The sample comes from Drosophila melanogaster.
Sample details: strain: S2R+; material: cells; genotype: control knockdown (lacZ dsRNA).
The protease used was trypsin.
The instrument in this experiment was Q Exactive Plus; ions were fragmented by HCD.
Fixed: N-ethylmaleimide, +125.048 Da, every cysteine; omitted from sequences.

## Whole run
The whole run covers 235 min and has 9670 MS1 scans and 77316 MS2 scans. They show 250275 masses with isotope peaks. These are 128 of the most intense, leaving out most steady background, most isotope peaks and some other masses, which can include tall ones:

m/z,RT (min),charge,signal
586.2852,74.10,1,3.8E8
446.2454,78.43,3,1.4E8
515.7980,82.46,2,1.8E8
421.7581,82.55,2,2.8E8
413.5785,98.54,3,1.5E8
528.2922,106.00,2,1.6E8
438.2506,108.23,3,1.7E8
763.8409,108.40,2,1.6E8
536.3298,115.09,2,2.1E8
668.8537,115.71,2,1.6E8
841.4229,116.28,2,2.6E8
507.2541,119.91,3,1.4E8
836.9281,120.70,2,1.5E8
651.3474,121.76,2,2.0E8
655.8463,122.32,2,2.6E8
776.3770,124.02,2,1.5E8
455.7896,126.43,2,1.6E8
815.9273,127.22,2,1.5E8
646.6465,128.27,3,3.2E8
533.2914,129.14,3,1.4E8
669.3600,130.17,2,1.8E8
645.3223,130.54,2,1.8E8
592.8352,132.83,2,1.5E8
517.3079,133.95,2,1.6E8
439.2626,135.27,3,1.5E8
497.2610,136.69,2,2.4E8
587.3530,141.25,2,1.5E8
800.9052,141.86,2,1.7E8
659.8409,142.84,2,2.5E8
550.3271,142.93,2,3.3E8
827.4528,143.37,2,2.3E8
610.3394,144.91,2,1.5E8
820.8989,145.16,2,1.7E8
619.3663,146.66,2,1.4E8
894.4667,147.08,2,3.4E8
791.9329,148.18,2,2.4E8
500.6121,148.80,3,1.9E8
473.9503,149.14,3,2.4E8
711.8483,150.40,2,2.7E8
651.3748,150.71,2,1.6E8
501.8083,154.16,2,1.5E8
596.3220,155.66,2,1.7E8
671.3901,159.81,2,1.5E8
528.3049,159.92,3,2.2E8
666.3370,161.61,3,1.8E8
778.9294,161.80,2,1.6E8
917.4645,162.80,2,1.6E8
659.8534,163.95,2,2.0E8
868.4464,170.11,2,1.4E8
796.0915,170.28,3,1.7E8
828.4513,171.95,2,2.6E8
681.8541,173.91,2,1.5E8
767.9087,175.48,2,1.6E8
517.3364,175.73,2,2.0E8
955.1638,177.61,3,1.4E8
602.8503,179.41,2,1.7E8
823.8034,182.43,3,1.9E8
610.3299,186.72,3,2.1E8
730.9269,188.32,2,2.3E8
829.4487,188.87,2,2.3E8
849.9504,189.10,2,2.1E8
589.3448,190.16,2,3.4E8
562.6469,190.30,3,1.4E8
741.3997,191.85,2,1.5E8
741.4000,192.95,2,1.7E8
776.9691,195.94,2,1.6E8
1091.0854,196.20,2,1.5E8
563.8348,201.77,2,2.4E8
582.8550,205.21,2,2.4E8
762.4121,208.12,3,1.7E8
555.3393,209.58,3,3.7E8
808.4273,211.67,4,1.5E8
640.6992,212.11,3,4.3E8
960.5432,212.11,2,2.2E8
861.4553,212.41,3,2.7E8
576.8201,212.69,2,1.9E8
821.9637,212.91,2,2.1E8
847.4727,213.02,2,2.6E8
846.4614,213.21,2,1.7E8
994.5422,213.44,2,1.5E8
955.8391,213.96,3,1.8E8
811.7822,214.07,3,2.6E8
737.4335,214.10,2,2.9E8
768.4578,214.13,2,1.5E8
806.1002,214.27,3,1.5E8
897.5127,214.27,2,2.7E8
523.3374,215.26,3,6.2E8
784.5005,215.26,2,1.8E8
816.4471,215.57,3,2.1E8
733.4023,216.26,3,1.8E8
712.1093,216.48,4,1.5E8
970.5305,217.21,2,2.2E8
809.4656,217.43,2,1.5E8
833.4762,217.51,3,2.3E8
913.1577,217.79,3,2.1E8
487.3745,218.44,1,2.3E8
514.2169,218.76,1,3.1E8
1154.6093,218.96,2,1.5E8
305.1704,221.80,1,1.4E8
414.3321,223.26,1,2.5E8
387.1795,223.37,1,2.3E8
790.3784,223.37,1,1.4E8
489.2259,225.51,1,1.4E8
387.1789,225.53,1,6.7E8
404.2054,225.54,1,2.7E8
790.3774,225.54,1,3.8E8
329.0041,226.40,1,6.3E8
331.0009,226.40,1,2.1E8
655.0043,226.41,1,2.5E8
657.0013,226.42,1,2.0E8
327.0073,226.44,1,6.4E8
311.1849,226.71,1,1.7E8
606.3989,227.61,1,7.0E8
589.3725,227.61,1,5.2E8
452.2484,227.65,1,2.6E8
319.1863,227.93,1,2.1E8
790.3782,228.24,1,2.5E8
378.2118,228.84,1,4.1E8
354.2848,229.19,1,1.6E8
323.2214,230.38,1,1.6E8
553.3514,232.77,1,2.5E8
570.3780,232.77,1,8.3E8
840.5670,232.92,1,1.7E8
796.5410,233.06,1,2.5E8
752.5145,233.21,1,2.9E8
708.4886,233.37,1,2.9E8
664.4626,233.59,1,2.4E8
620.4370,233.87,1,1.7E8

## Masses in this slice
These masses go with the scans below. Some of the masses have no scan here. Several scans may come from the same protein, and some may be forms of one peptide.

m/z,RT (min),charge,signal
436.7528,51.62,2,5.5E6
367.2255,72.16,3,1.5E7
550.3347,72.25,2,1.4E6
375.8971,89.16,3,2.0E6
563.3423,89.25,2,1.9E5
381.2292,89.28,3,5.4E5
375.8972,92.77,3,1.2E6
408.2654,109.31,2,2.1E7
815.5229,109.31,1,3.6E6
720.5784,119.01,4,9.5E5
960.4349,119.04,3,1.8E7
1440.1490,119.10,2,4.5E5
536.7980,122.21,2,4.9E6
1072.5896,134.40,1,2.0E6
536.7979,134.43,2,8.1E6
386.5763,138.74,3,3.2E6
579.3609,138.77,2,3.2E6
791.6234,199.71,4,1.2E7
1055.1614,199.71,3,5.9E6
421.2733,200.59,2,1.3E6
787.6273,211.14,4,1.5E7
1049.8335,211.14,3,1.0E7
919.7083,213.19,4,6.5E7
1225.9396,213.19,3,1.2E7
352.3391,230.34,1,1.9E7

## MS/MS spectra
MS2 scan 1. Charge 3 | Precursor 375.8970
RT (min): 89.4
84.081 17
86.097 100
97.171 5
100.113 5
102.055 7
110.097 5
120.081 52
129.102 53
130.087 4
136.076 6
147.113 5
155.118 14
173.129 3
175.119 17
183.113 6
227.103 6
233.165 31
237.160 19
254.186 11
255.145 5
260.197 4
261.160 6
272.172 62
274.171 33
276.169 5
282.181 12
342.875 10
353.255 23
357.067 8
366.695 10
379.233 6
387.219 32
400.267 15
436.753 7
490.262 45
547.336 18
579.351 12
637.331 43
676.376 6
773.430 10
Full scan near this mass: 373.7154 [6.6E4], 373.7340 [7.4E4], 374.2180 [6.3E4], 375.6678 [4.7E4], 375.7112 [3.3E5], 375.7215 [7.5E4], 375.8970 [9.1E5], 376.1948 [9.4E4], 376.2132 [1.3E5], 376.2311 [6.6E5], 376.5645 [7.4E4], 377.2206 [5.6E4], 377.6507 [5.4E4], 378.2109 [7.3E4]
Sequence: [+26.0157]-VKVPEFKPR (85%)
Protein: E1 ubiquitin-activating enzyme (Uba1, Q8T0L3)
Peak assignments: 84.08 -> imm. K-NH3, 102.06 -> imm. E, 120.08 -> imm. F, 175.12 -> y1, 227.10 -> internal PE, 237.16 -> b2-NH3, 254.19 -> b2, 255.15 -> y2-NH3, 272.17 -> y2, 274.17 -> y4++, 276.17 -> internal FK, 353.26 -> b3, 387.22 -> y6++, 400.27 -> y3, 436.75 -> y7++, 547.34 -> y4, 579.35 -> b5, 676.38 -> y5, 773.43 -> y6

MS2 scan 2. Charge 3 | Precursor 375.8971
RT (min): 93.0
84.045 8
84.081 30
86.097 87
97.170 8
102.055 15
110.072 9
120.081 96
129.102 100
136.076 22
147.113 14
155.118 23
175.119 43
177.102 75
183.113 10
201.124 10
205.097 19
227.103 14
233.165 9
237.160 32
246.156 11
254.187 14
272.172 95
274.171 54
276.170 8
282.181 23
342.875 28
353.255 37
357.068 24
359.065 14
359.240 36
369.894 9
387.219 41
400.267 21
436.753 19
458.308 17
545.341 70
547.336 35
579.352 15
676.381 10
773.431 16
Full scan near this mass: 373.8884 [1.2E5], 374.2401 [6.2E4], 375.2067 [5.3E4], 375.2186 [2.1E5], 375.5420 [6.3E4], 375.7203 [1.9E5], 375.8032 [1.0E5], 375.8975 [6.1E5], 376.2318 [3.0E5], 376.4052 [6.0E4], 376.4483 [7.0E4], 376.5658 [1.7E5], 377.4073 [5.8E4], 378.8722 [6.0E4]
Same precursor as scan 1, but 4 min later. The peaks in common include that scan's y2, y3, y4, y4++, y5, y6, y6++ and y7++.
Sequence: [+26.0157]-VKVPEFKPR (85%)
Protein: E1 ubiquitin-activating enzyme (Uba1, Q8T0L3)
Peak assignments: 84.05 -> imm. E-H2O, 84.08 -> imm. K-NH3, 102.06 -> imm. E, 120.08 -> imm. F, 175.12 -> y1, 227.10 -> internal PE, 237.16 -> b2-NH3, 254.19 -> b2, 272.17 -> y2, 274.17 -> y4++, 276.17 -> internal FK, 353.26 -> b3, 369.89 -> p-H2O+++, 387.22 -> y6++, 400.27 -> y3, 436.75 -> y7++, 547.34 -> y4, 579.35 -> b5, 676.38 -> y5, 773.43 -> y6

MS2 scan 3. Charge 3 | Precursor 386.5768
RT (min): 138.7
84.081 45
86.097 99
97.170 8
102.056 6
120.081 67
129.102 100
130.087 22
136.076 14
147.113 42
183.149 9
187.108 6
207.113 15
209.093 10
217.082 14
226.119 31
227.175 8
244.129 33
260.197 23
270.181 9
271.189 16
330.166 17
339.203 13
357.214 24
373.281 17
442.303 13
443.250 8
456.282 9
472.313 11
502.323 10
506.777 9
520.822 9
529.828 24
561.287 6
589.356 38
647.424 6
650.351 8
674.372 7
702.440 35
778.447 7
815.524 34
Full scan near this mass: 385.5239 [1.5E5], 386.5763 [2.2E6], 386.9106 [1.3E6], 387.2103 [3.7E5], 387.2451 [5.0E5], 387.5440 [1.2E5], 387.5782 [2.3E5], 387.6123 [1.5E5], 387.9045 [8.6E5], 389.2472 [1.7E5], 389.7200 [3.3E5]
Sequence: VDKIISELLK (99%)
Protein: E1 ubiquitin-activating enzyme (Uba1, Q8T0L3)
Peak assignments: 84.08 -> imm. K-NH3, 86.10 -> imm. L/I, 102.06 -> imm. E, 129.10 -> y1-H2O, 130.09 -> y1-NH3, 147.11 -> y1, 187.11 -> a2, 217.08 -> internal SE, 227.18 -> internal II, 244.13 -> internal DK, 260.20 -> y2, 330.17 -> internal ISE, 357.21 -> internal DKI, 373.28 -> y3, 442.30 -> internal KIIS, 443.25 -> internal IISE, 456.28 -> b4, 472.31 -> y8++, 502.32 -> y4, 520.82 -> y9-H2O++, 529.83 -> y9++, 589.36 -> y5, 702.44 -> y6, 815.52 -> y7

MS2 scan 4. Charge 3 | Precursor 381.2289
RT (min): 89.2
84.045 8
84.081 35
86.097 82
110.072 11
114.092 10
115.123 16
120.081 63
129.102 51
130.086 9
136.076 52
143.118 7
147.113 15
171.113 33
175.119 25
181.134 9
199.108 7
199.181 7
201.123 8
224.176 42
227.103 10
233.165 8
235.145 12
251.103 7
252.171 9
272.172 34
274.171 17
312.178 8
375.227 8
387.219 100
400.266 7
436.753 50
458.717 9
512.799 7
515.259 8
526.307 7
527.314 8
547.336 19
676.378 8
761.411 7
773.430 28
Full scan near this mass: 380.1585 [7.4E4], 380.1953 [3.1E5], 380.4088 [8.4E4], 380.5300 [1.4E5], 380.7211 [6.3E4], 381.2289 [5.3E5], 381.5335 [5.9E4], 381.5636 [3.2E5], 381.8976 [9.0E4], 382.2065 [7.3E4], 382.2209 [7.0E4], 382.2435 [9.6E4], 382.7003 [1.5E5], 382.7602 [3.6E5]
Compared with scan 2, this peptide measures about 16.00 Da heavier. The peaks in common include that scan's y2, y3, y4, y4++, y5, y6, y6++ and y7++.
Sequence: [+42.0106]-VKVPEFKPR (85%)
Protein: E1 ubiquitin-activating enzyme (Uba1, Q8T0L3)
Peak assignments: 84.05 -> imm. E-H2O, 84.08 -> imm. K-NH3, 114.09 -> a1, 120.08 -> imm. F, 175.12 -> y1, 199.11 -> internal PE-CO, 227.10 -> internal PE, 252.17 -> b2-H2O, 272.17 -> y2, 274.17 -> y4++, 375.23 -> p-H2O+++, 387.22 -> y6++, 400.27 -> y3, 436.75 -> y7++, 547.34 -> y4, 676.38 -> y5, 773.43 -> y6

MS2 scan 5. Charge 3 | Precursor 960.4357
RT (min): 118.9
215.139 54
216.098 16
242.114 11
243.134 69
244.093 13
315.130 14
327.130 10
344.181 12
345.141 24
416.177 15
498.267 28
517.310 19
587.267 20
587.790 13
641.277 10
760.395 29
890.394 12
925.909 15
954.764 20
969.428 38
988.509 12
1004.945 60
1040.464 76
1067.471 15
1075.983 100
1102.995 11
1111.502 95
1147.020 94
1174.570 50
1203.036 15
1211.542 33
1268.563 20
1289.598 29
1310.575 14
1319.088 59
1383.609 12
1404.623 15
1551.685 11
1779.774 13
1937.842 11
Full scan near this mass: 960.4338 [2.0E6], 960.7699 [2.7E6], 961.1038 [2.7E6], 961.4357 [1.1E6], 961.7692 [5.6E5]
Sequence: IETNEAAAAASANNFDDGELDQDRVDK (99%)
Protein: E1 ubiquitin-activating enzyme (Uba1, Q8T0L3)
Peak assignments: 215.14 -> a2, 216.10 -> internal TN, 243.13 -> b2, 244.09 -> internal NE, 315.13 -> internal NEA, 327.13 -> internal ETN-H2O, 344.18 -> b3, 345.14 -> internal ETN, 416.18 -> internal TNEA, 517.31 -> y4, 587.27 -> b5, 587.79 -> y10++, 641.28 -> b6-NH3, 760.40 -> y6, 890.39 -> y15++, 925.91 -> y16++, 954.76 -> p-NH3+++, 969.43 -> y17++, 988.51 -> y8, 1004.95 -> y18++, 1040.46 -> y19++, 1067.47 -> y20-NH3++, 1075.98 -> y20++, 1103.00 -> y21-NH3++, 1111.50 -> y21++, 1147.02 -> y22++, 1174.57 -> y10, 1203.04 -> y23-NH3++, 1211.54 -> y23++, 1268.56 -> y24++, 1289.60 -> y11, 1319.09 -> y25++, 1383.61 -> y26++, 1404.62 -> y12, 1551.69 -> y13, 1779.77 -> y15, 1937.84 -> y17

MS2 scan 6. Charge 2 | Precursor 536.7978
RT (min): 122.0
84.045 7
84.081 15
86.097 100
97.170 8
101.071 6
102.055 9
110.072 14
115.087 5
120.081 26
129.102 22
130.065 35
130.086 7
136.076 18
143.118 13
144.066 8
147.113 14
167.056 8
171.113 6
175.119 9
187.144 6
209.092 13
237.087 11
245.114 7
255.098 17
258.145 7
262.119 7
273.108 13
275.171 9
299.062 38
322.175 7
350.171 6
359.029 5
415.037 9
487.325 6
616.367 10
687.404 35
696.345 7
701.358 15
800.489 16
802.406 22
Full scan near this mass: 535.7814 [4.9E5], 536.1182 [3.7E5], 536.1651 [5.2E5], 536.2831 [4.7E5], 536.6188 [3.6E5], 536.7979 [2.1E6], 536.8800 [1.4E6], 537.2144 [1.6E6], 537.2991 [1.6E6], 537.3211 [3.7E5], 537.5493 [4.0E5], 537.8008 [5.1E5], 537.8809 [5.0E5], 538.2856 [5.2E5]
Sequence: [+42.0106]-ETIAELVQK (80%)
Protein: E1 ubiquitin-activating enzyme (Uba1, Q8T0L3), if the peptide is right
Peak assignments: 84.05 -> imm. E-H2O, 84.08 -> imm. K-NH3, 86.10 -> imm. L/I, 101.07 -> imm. Q, 102.06 -> imm. E, 129.10 -> y1-H2O, 130.09 -> y1-NH3, 144.07 -> a1, 147.11 -> y1, 245.11 -> a2, 255.10 -> b2-H2O, 258.15 -> y2-NH3, 273.11 -> b2, 275.17 -> y2, 487.33 -> y4, 616.37 -> y5, 687.40 -> y6, 800.49 -> y7

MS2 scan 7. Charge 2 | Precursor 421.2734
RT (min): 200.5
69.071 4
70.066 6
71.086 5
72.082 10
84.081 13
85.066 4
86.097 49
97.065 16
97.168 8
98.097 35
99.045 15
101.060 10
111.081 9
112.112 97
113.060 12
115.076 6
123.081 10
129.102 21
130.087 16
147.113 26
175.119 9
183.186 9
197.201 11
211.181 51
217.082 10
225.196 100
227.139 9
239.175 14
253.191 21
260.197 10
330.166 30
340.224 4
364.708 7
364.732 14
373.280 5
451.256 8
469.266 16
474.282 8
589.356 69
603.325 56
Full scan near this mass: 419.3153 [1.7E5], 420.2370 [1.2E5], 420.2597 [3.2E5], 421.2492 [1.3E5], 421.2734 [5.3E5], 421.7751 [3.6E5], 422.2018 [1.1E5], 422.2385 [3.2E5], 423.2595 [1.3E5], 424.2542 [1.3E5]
Against scan 3, this peptide measures about 316.18 Da lighter. Recurring here: scan 3's y1, y2, y3 and y5.
Sequence: [+26.0157]-IISELLK (85%)
Protein: E1 ubiquitin-activating enzyme (Uba1, Q8T0L3)
Peak assignments: 84.08 -> imm. K-NH3, 86.10 -> imm. L/I, 112.11 -> a1, 129.10 -> y1-H2O, 130.09 -> y1-NH3, 147.11 -> y1, 217.08 -> internal SE, 225.20 -> a2, 253.19 -> b2, 260.20 -> y2, 330.17 -> internal ISE, 340.22 -> b3, 373.28 -> y3, 451.26 -> b4-H2O, 469.27 -> b4, 589.36 -> y5

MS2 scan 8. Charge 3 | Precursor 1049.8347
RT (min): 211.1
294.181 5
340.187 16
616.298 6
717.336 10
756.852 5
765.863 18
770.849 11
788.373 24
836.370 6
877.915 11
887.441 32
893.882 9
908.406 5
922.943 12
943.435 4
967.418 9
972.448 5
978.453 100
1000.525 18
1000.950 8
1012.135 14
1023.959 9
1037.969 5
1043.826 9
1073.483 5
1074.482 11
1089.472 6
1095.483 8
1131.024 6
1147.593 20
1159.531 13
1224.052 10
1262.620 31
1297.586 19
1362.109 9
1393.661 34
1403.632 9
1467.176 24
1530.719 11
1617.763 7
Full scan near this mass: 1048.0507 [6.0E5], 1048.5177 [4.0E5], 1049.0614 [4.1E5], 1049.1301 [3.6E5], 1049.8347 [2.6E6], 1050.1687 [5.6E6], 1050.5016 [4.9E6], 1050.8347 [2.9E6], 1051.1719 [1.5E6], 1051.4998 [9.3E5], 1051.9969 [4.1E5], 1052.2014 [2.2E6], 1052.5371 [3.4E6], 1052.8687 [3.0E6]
Sequence: ITPLEFEKDDDSNLHMDFIVACSNLR (99%)
Protein: E1 ubiquitin-activating enzyme (Uba1, Q8T0L3)
Peak assignments: 294.18 -> b3-H2O, 340.19 -> internal PLE, 616.30 -> internal PLEFE, 717.34 -> y5, 756.85 -> y12-H2O++, 765.86 -> y12++, 788.37 -> y6, 877.92 -> b15++, 887.44 -> y7, 922.94 -> y15++, 943.44 -> b16++, 978.45 -> y24+++, 1000.53 -> y8, 1000.95 -> b17++, 1012.14 -> y25+++, 1037.97 -> y17++, 1043.83 -> p-H2O+++, 1074.48 -> b18++, 1095.48 -> y18++, 1131.02 -> b19++, 1147.59 -> y9, 1159.53 -> y19++, 1224.05 -> y20++, 1262.62 -> y10, 1297.59 -> y21++, 1362.11 -> y22++, 1393.66 -> y11, 1467.18 -> y24++, 1530.72 -> y12, 1617.76 -> b14

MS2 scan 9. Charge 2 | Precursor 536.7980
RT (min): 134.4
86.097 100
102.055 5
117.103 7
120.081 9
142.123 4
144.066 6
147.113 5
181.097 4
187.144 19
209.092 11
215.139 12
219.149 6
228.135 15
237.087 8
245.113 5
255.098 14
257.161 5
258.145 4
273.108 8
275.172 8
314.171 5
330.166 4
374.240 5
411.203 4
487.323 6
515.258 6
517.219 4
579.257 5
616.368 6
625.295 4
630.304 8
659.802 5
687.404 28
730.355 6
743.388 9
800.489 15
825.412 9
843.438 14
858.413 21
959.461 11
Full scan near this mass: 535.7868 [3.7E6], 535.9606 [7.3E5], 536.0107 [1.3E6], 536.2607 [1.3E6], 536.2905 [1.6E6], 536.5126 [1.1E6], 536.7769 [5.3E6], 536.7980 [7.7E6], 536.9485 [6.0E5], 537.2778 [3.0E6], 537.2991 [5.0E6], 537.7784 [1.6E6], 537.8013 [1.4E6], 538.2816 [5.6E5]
Sequence: [+42.0106]-ETIAELVQK (85%)
Protein: E1 ubiquitin-activating enzyme (Uba1, Q8T0L3)
Peak assignments: 86.10 -> imm. L/I, 102.06 -> imm. E, 144.07 -> a1, 147.11 -> y1, 187.14 -> internal TI-CO, 215.14 -> internal TI, 228.14 -> internal VQ, 245.11 -> a2, 255.10 -> b2-H2O, 257.16 -> y2-H2O, 258.15 -> y2-NH3, 273.11 -> b2, 275.17 -> y2, 314.17 -> internal IAE, 374.24 -> y3, 487.32 -> y4, 616.37 -> y5, 687.40 -> y6, 800.49 -> y7

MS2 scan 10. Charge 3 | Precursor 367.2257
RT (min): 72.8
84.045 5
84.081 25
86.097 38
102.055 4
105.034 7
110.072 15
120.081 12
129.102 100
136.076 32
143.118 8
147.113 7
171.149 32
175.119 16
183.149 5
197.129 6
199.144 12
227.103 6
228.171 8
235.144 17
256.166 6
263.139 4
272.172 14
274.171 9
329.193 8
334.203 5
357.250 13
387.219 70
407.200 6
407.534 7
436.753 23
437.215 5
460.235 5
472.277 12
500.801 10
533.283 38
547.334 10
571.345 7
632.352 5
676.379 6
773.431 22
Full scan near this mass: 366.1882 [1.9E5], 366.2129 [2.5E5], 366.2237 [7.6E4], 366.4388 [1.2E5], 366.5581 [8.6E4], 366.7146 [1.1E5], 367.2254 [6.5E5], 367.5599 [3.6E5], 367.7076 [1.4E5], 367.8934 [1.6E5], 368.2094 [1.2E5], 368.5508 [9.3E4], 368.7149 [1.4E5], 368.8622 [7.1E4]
Relative to scan 1, the neutral mass is about 26.01 Da lighter. The peaks in common include scan 1's y1, y2, y4, y4++, y5, y6, y6++ and y7++. Moved by the same mass: scan 1's b2 to 228.17.
Sequence: VKVPEFKPR (99%)
Protein: E1 ubiquitin-activating enzyme (Uba1, Q8T0L3)
Peak assignments: 84.05 -> imm. E-H2O, 84.08 -> imm. K-NH3, 102.06 -> imm. E, 120.08 -> imm. F, 175.12 -> y1, 228.17 -> b2, 272.17 -> y2, 274.17 -> y4++, 334.20 -> y8+++, 387.22 -> y6++, 436.75 -> y7++, 500.80 -> y8++, 547.33 -> y4, 676.38 -> y5, 773.43 -> y6
Further peaks fit a co-eluting peptide: VVGFPGR/2 at m/z 366.21, with 199.14 -> b2, 256.17 -> b3, 329.19 -> y3, 533.28 -> y5, 632.35 -> y6

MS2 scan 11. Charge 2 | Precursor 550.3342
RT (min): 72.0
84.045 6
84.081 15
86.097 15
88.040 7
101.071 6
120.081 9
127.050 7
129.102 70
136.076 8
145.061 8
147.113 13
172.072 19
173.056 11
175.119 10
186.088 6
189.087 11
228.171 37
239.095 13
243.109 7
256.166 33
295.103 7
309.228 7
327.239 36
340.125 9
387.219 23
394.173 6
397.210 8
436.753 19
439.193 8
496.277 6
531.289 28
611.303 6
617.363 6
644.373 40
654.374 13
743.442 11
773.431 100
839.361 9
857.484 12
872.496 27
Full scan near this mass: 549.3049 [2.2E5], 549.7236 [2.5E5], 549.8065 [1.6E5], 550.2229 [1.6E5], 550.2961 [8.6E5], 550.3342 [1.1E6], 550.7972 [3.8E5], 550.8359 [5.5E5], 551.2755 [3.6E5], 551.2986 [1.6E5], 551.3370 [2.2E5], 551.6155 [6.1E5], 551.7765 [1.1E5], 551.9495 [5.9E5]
The same neutral mass as scan 10, in a different charge state. Shared peaks include that scan's b2, y1, y6, y6++ and y7++.
Sequence: VKVPEFKPR (85%)
Protein: E1 ubiquitin-activating enzyme (Uba1, Q8T0L3)
Peak assignments: 84.05 -> imm. E-H2O, 84.08 -> imm. K-NH3, 120.08 -> imm. F, 175.12 -> y1, 228.17 -> b2, 309.23 -> b3-H2O, 327.24 -> b3, 387.22 -> y6++, 436.75 -> y7++, 773.43 -> y6, 872.50 -> y7
Further peaks fit a co-eluting peptide: GNANVILQDR/2 at m/z 550.30, with 172.07 -> b2, 243.11 -> b3, 531.29 -> y4, 644.37 -> y5, 743.44 -> y6, 857.48 -> y7

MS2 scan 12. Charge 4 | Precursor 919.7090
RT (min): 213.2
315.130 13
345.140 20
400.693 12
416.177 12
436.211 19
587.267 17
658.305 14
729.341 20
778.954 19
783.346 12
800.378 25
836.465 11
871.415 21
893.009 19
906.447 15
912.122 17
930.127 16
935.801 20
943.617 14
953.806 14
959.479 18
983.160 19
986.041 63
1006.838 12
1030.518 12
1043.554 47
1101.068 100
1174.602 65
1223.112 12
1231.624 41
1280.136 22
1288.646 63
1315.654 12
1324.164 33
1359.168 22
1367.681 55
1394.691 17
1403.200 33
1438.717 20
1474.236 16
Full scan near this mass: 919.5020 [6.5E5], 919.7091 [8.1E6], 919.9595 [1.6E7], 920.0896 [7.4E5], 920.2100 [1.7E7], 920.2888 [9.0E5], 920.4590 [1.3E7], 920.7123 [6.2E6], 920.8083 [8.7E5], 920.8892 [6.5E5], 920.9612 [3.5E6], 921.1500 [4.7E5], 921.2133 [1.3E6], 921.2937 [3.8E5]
Compared with scan 5, this peptide measures about 796.52 Da heavier. Recurring here: scan 5's b5. Moved by the same mass, divided by the ion's charge: scan 5's y10++ to 986.04 (y17++ here), y15++ to 1288.65 (y22++ here), y16++ to 1324.16 (y23++ here), y17++ to 1367.68 (y24++ here), y18++ to 1403.20 (y25++ here).
Sequence: IETNEAAAAASANNFDDGELDQDRVDKIISELLK (99%)
Protein: E1 ubiquitin-activating enzyme (Uba1, Q8T0L3)
Peak assignments: 315.13 -> internal NEA, 345.14 -> internal ETN, 416.18 -> internal TNEA, 587.27 -> b5, 658.31 -> b6, 729.34 -> b7, 778.95 -> y13++, 783.35 -> b8-NH3, 800.38 -> b8, 836.47 -> y14++, 871.42 -> b9, 893.01 -> y15++, 912.12 -> y24+++, 935.80 -> y25+++, 943.62 -> y8, 959.48 -> y26+++, 983.16 -> y27+++, 986.04 -> y17++, 1006.84 -> y28+++, 1030.52 -> y29+++, 1043.55 -> y18++, 1101.07 -> y19++, 1174.60 -> y20++, 1223.11 -> y21-NH3++, 1231.62 -> y21++, 1280.14 -> y22-NH3++, 1288.65 -> y22++, 1315.65 -> y23-NH3++, 1324.16 -> y23++, 1359.17 -> y24-NH3++, 1367.68 -> y24++, 1394.69 -> y25-NH3++, 1403.20 -> y25++, 1438.72 -> y26++, 1474.24 -> y27++

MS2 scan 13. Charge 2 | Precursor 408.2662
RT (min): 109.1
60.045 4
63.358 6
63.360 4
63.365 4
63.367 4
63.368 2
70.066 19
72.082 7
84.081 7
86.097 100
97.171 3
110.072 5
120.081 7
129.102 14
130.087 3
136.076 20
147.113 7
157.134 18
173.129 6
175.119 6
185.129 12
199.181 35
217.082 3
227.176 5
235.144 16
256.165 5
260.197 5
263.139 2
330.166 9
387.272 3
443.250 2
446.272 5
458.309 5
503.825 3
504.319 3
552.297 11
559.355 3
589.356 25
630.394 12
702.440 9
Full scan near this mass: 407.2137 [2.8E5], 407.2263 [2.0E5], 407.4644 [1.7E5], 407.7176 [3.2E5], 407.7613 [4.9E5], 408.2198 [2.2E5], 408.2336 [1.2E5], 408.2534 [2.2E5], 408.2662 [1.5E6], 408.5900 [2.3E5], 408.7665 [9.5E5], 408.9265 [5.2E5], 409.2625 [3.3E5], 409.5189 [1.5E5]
Relative to scan 7, this peptide measures about 26.01 Da lighter. The peaks in common include scan 7's y1, y2 and y5. Moved by the same mass: that scan's b2 to 227.18, b4 to 443.25.
Sequence: IISELLK (95%)
Protein: E1 ubiquitin-activating enzyme (Uba1, Q8T0L3)
Peak assignments: 60.05 -> imm. S, 84.08 -> imm. K-NH3, 86.10 -> imm. L/I, 129.10 -> y1-H2O, 130.09 -> y1-NH3, 147.11 -> y1, 199.18 -> a2, 217.08 -> internal SE, 227.18 -> b2, 260.20 -> y2, 330.17 -> internal ISE, 443.25 -> b4, 589.36 -> y5, 702.44 -> y6

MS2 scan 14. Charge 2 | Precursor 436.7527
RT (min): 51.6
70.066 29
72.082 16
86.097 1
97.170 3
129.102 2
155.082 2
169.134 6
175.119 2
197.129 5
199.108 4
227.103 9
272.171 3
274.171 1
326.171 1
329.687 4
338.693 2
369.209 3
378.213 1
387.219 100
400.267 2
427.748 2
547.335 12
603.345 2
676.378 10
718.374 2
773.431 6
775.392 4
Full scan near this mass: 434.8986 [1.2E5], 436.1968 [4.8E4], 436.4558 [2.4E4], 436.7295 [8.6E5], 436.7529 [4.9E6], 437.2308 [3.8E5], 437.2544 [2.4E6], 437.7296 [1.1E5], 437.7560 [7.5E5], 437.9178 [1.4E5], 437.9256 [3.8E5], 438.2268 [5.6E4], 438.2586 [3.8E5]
Relative to scan 11, this peptide measures about 227.16 Da lighter. Recurring here: scan 11's y1, y6 and y6++.
Sequence: VPEFKPR (99%)
Protein: E1 ubiquitin-activating enzyme (Uba1, Q8T0L3)
Peak assignments: 70.07 -> imm. P, 72.08 -> imm. V, 169.13 -> a2, 175.12 -> y1, 197.13 -> b2, 199.11 -> internal PE-CO, 227.10 -> internal PE, 272.17 -> y2, 274.17 -> y4++, 326.17 -> b3, 329.69 -> y5-H2O++, 338.69 -> y5++, 378.21 -> y6-H2O++, 387.22 -> y6++, 400.27 -> y3, 427.75 -> p-H2O++, 547.34 -> y4, 676.38 -> y5, 773.43 -> y6

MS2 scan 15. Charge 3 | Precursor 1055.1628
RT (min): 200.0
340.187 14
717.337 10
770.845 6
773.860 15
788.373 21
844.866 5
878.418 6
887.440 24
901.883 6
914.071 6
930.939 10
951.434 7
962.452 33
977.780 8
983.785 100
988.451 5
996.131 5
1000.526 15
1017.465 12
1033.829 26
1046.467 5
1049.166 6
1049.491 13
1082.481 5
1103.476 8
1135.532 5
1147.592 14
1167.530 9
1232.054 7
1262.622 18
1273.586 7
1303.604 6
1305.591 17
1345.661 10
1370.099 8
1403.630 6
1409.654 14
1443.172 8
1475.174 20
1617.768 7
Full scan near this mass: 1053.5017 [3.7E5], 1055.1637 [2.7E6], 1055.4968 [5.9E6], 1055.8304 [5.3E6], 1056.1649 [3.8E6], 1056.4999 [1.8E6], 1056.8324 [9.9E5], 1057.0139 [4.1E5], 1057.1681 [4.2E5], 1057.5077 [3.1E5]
Relative to scan 8, the neutral mass is about 15.98 Da heavier. Shared peaks include scan 8's b14, y5, y6, y7, y8, y9 and y10. Shifted by that mass, divided by the ion's charge: scan 8's b16++ to 951.43, b18++ to 1082.48, y11 to 1409.65, y12++ to 773.86, y15++ to 930.94.
Sequence: ITPLEFEKDDDSNLHM[+15.9949]DFIVACSNLR (99%)
Protein: E1 ubiquitin-activating enzyme (Uba1, Q8T0L3)
Peak assignments: 340.19 -> internal PLE, 717.34 -> y5, 773.86 -> y12++, 788.37 -> y6, 878.42 -> y14-H2O++, 887.44 -> y7, 930.94 -> y15++, 951.43 -> b16++, 983.79 -> y24+++, 988.45 -> y16++, 1000.53 -> y8, 1017.47 -> y25+++, 1033.83 -> p-CH4SO+++, 1049.17 -> p-H2O+++, 1049.49 -> p-NH3+++, 1082.48 -> b18++, 1103.48 -> y18++, 1135.53 -> y19-CH4SO++, 1147.59 -> y9, 1167.53 -> y19++, 1232.05 -> y20++, 1262.62 -> y10, 1273.59 -> y21-CH4SO++, 1303.60 -> b11, 1305.59 -> y21++, 1345.66 -> y11-CH4SO, 1370.10 -> y22++, 1409.65 -> y11, 1443.17 -> y24-CH4SO++, 1475.17 -> y24++, 1617.77 -> b14

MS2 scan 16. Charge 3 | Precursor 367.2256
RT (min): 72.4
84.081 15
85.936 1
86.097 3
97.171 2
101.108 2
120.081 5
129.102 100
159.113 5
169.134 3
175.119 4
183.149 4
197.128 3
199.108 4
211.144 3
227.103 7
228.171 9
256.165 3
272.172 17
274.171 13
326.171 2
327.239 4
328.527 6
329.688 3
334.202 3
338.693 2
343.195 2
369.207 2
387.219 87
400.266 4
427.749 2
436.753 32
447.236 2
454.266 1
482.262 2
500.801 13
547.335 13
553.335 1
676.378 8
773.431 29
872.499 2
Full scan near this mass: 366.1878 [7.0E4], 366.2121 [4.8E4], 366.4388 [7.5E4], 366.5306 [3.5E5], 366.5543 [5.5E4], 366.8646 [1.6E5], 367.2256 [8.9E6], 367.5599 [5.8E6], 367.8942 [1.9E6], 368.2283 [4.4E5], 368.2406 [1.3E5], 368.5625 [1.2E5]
Same precursor as scan 10 and at about the same time. The peaks in common include scan 10's y4, y4++, y5, y6, y6++, y7++, y8++ and y8+++.
Sequence: VKVPEFKPR (99%)
Protein: E1 ubiquitin-activating enzyme (Uba1, Q8T0L3)
Peak assignments: 84.08 -> imm. K-NH3, 101.11 -> imm. K, 120.08 -> imm. F, 169.13 -> internal VP-CO, 175.12 -> y1, 197.13 -> internal VP, 199.11 -> internal PE-CO, 211.14 -> b2-NH3, 227.10 -> internal PE, 228.17 -> b2, 272.17 -> y2, 274.17 -> y4++, 326.17 -> internal VPE, 327.24 -> b3, 329.69 -> y5-H2O++, 334.20 -> y8+++, 338.69 -> y5++, 387.22 -> y6++, 400.27 -> y3, 427.75 -> y7-H2O++, 436.75 -> y7++, 454.27 -> internal KVPE, 500.80 -> y8++, 547.34 -> y4, 553.34 -> b5, 676.38 -> y5, 773.43 -> y6, 872.50 -> y7

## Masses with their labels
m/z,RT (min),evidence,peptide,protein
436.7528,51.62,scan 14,VPEFKPR,Uba1
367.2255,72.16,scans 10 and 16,VKVPEFKPR,Uba1
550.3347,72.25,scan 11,VKVPEFKPR,Uba1
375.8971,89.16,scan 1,[+26.0157]-VKVPEFKPR,Uba1
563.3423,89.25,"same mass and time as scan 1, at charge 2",[+26.0157]-VKVPEFKPR,Uba1
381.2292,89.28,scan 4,[+42.0106]-VKVPEFKPR,Uba1
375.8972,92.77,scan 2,[+26.0157]-VKVPEFKPR,Uba1
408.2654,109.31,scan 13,IISELLK,Uba1
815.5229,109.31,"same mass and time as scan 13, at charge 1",IISELLK,Uba1
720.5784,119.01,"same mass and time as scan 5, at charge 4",IETNEAAAAASANNFDDGELDQDRVDK,Uba1
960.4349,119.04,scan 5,IETNEAAAAASANNFDDGELDQDRVDK,Uba1
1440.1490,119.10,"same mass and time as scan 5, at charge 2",IETNEAAAAASANNFDDGELDQDRVDK,Uba1
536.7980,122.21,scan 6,[+42.0106]-ETIAELVQK (uncertain),"Uba1, if the peptide is right"
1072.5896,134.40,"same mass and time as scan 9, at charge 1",[+42.0106]-ETIAELVQK,Uba1
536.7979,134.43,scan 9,[+42.0106]-ETIAELVQK,Uba1
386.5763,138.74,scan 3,VDKIISELLK,Uba1
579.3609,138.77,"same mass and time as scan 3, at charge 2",VDKIISELLK,Uba1
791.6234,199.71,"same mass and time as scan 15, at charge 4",ITPLEFEKDDDSNLHM[+15.9949]DFIVACSNLR,Uba1
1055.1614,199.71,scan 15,ITPLEFEKDDDSNLHM[+15.9949]DFIVACSNLR,Uba1
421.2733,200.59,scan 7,[+26.0157]-IISELLK,Uba1
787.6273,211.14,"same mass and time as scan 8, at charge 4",ITPLEFEKDDDSNLHMDFIVACSNLR,Uba1
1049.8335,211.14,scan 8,ITPLEFEKDDDSNLHMDFIVACSNLR,Uba1
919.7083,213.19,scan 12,IETNEAAAAASANNFDDGELDQDRVDKIISELLK,Uba1
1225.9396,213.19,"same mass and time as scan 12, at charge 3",IETNEAAAAASANNFDDGELDQDRVDKIISELLK,Uba1
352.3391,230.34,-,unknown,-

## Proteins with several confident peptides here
- Scans 1, 2, 3, 4, 5, 7, 8, 9, 10, 11, 12, 13, 14, 15 and 16: 8 peptides of E1 ubiquitin-activating enzyme (Uba1, Q8T0L3). These scans cover residues 920-937, 942-975 and 983-1008 of its 1191 residues. Scan 6 may belong here too.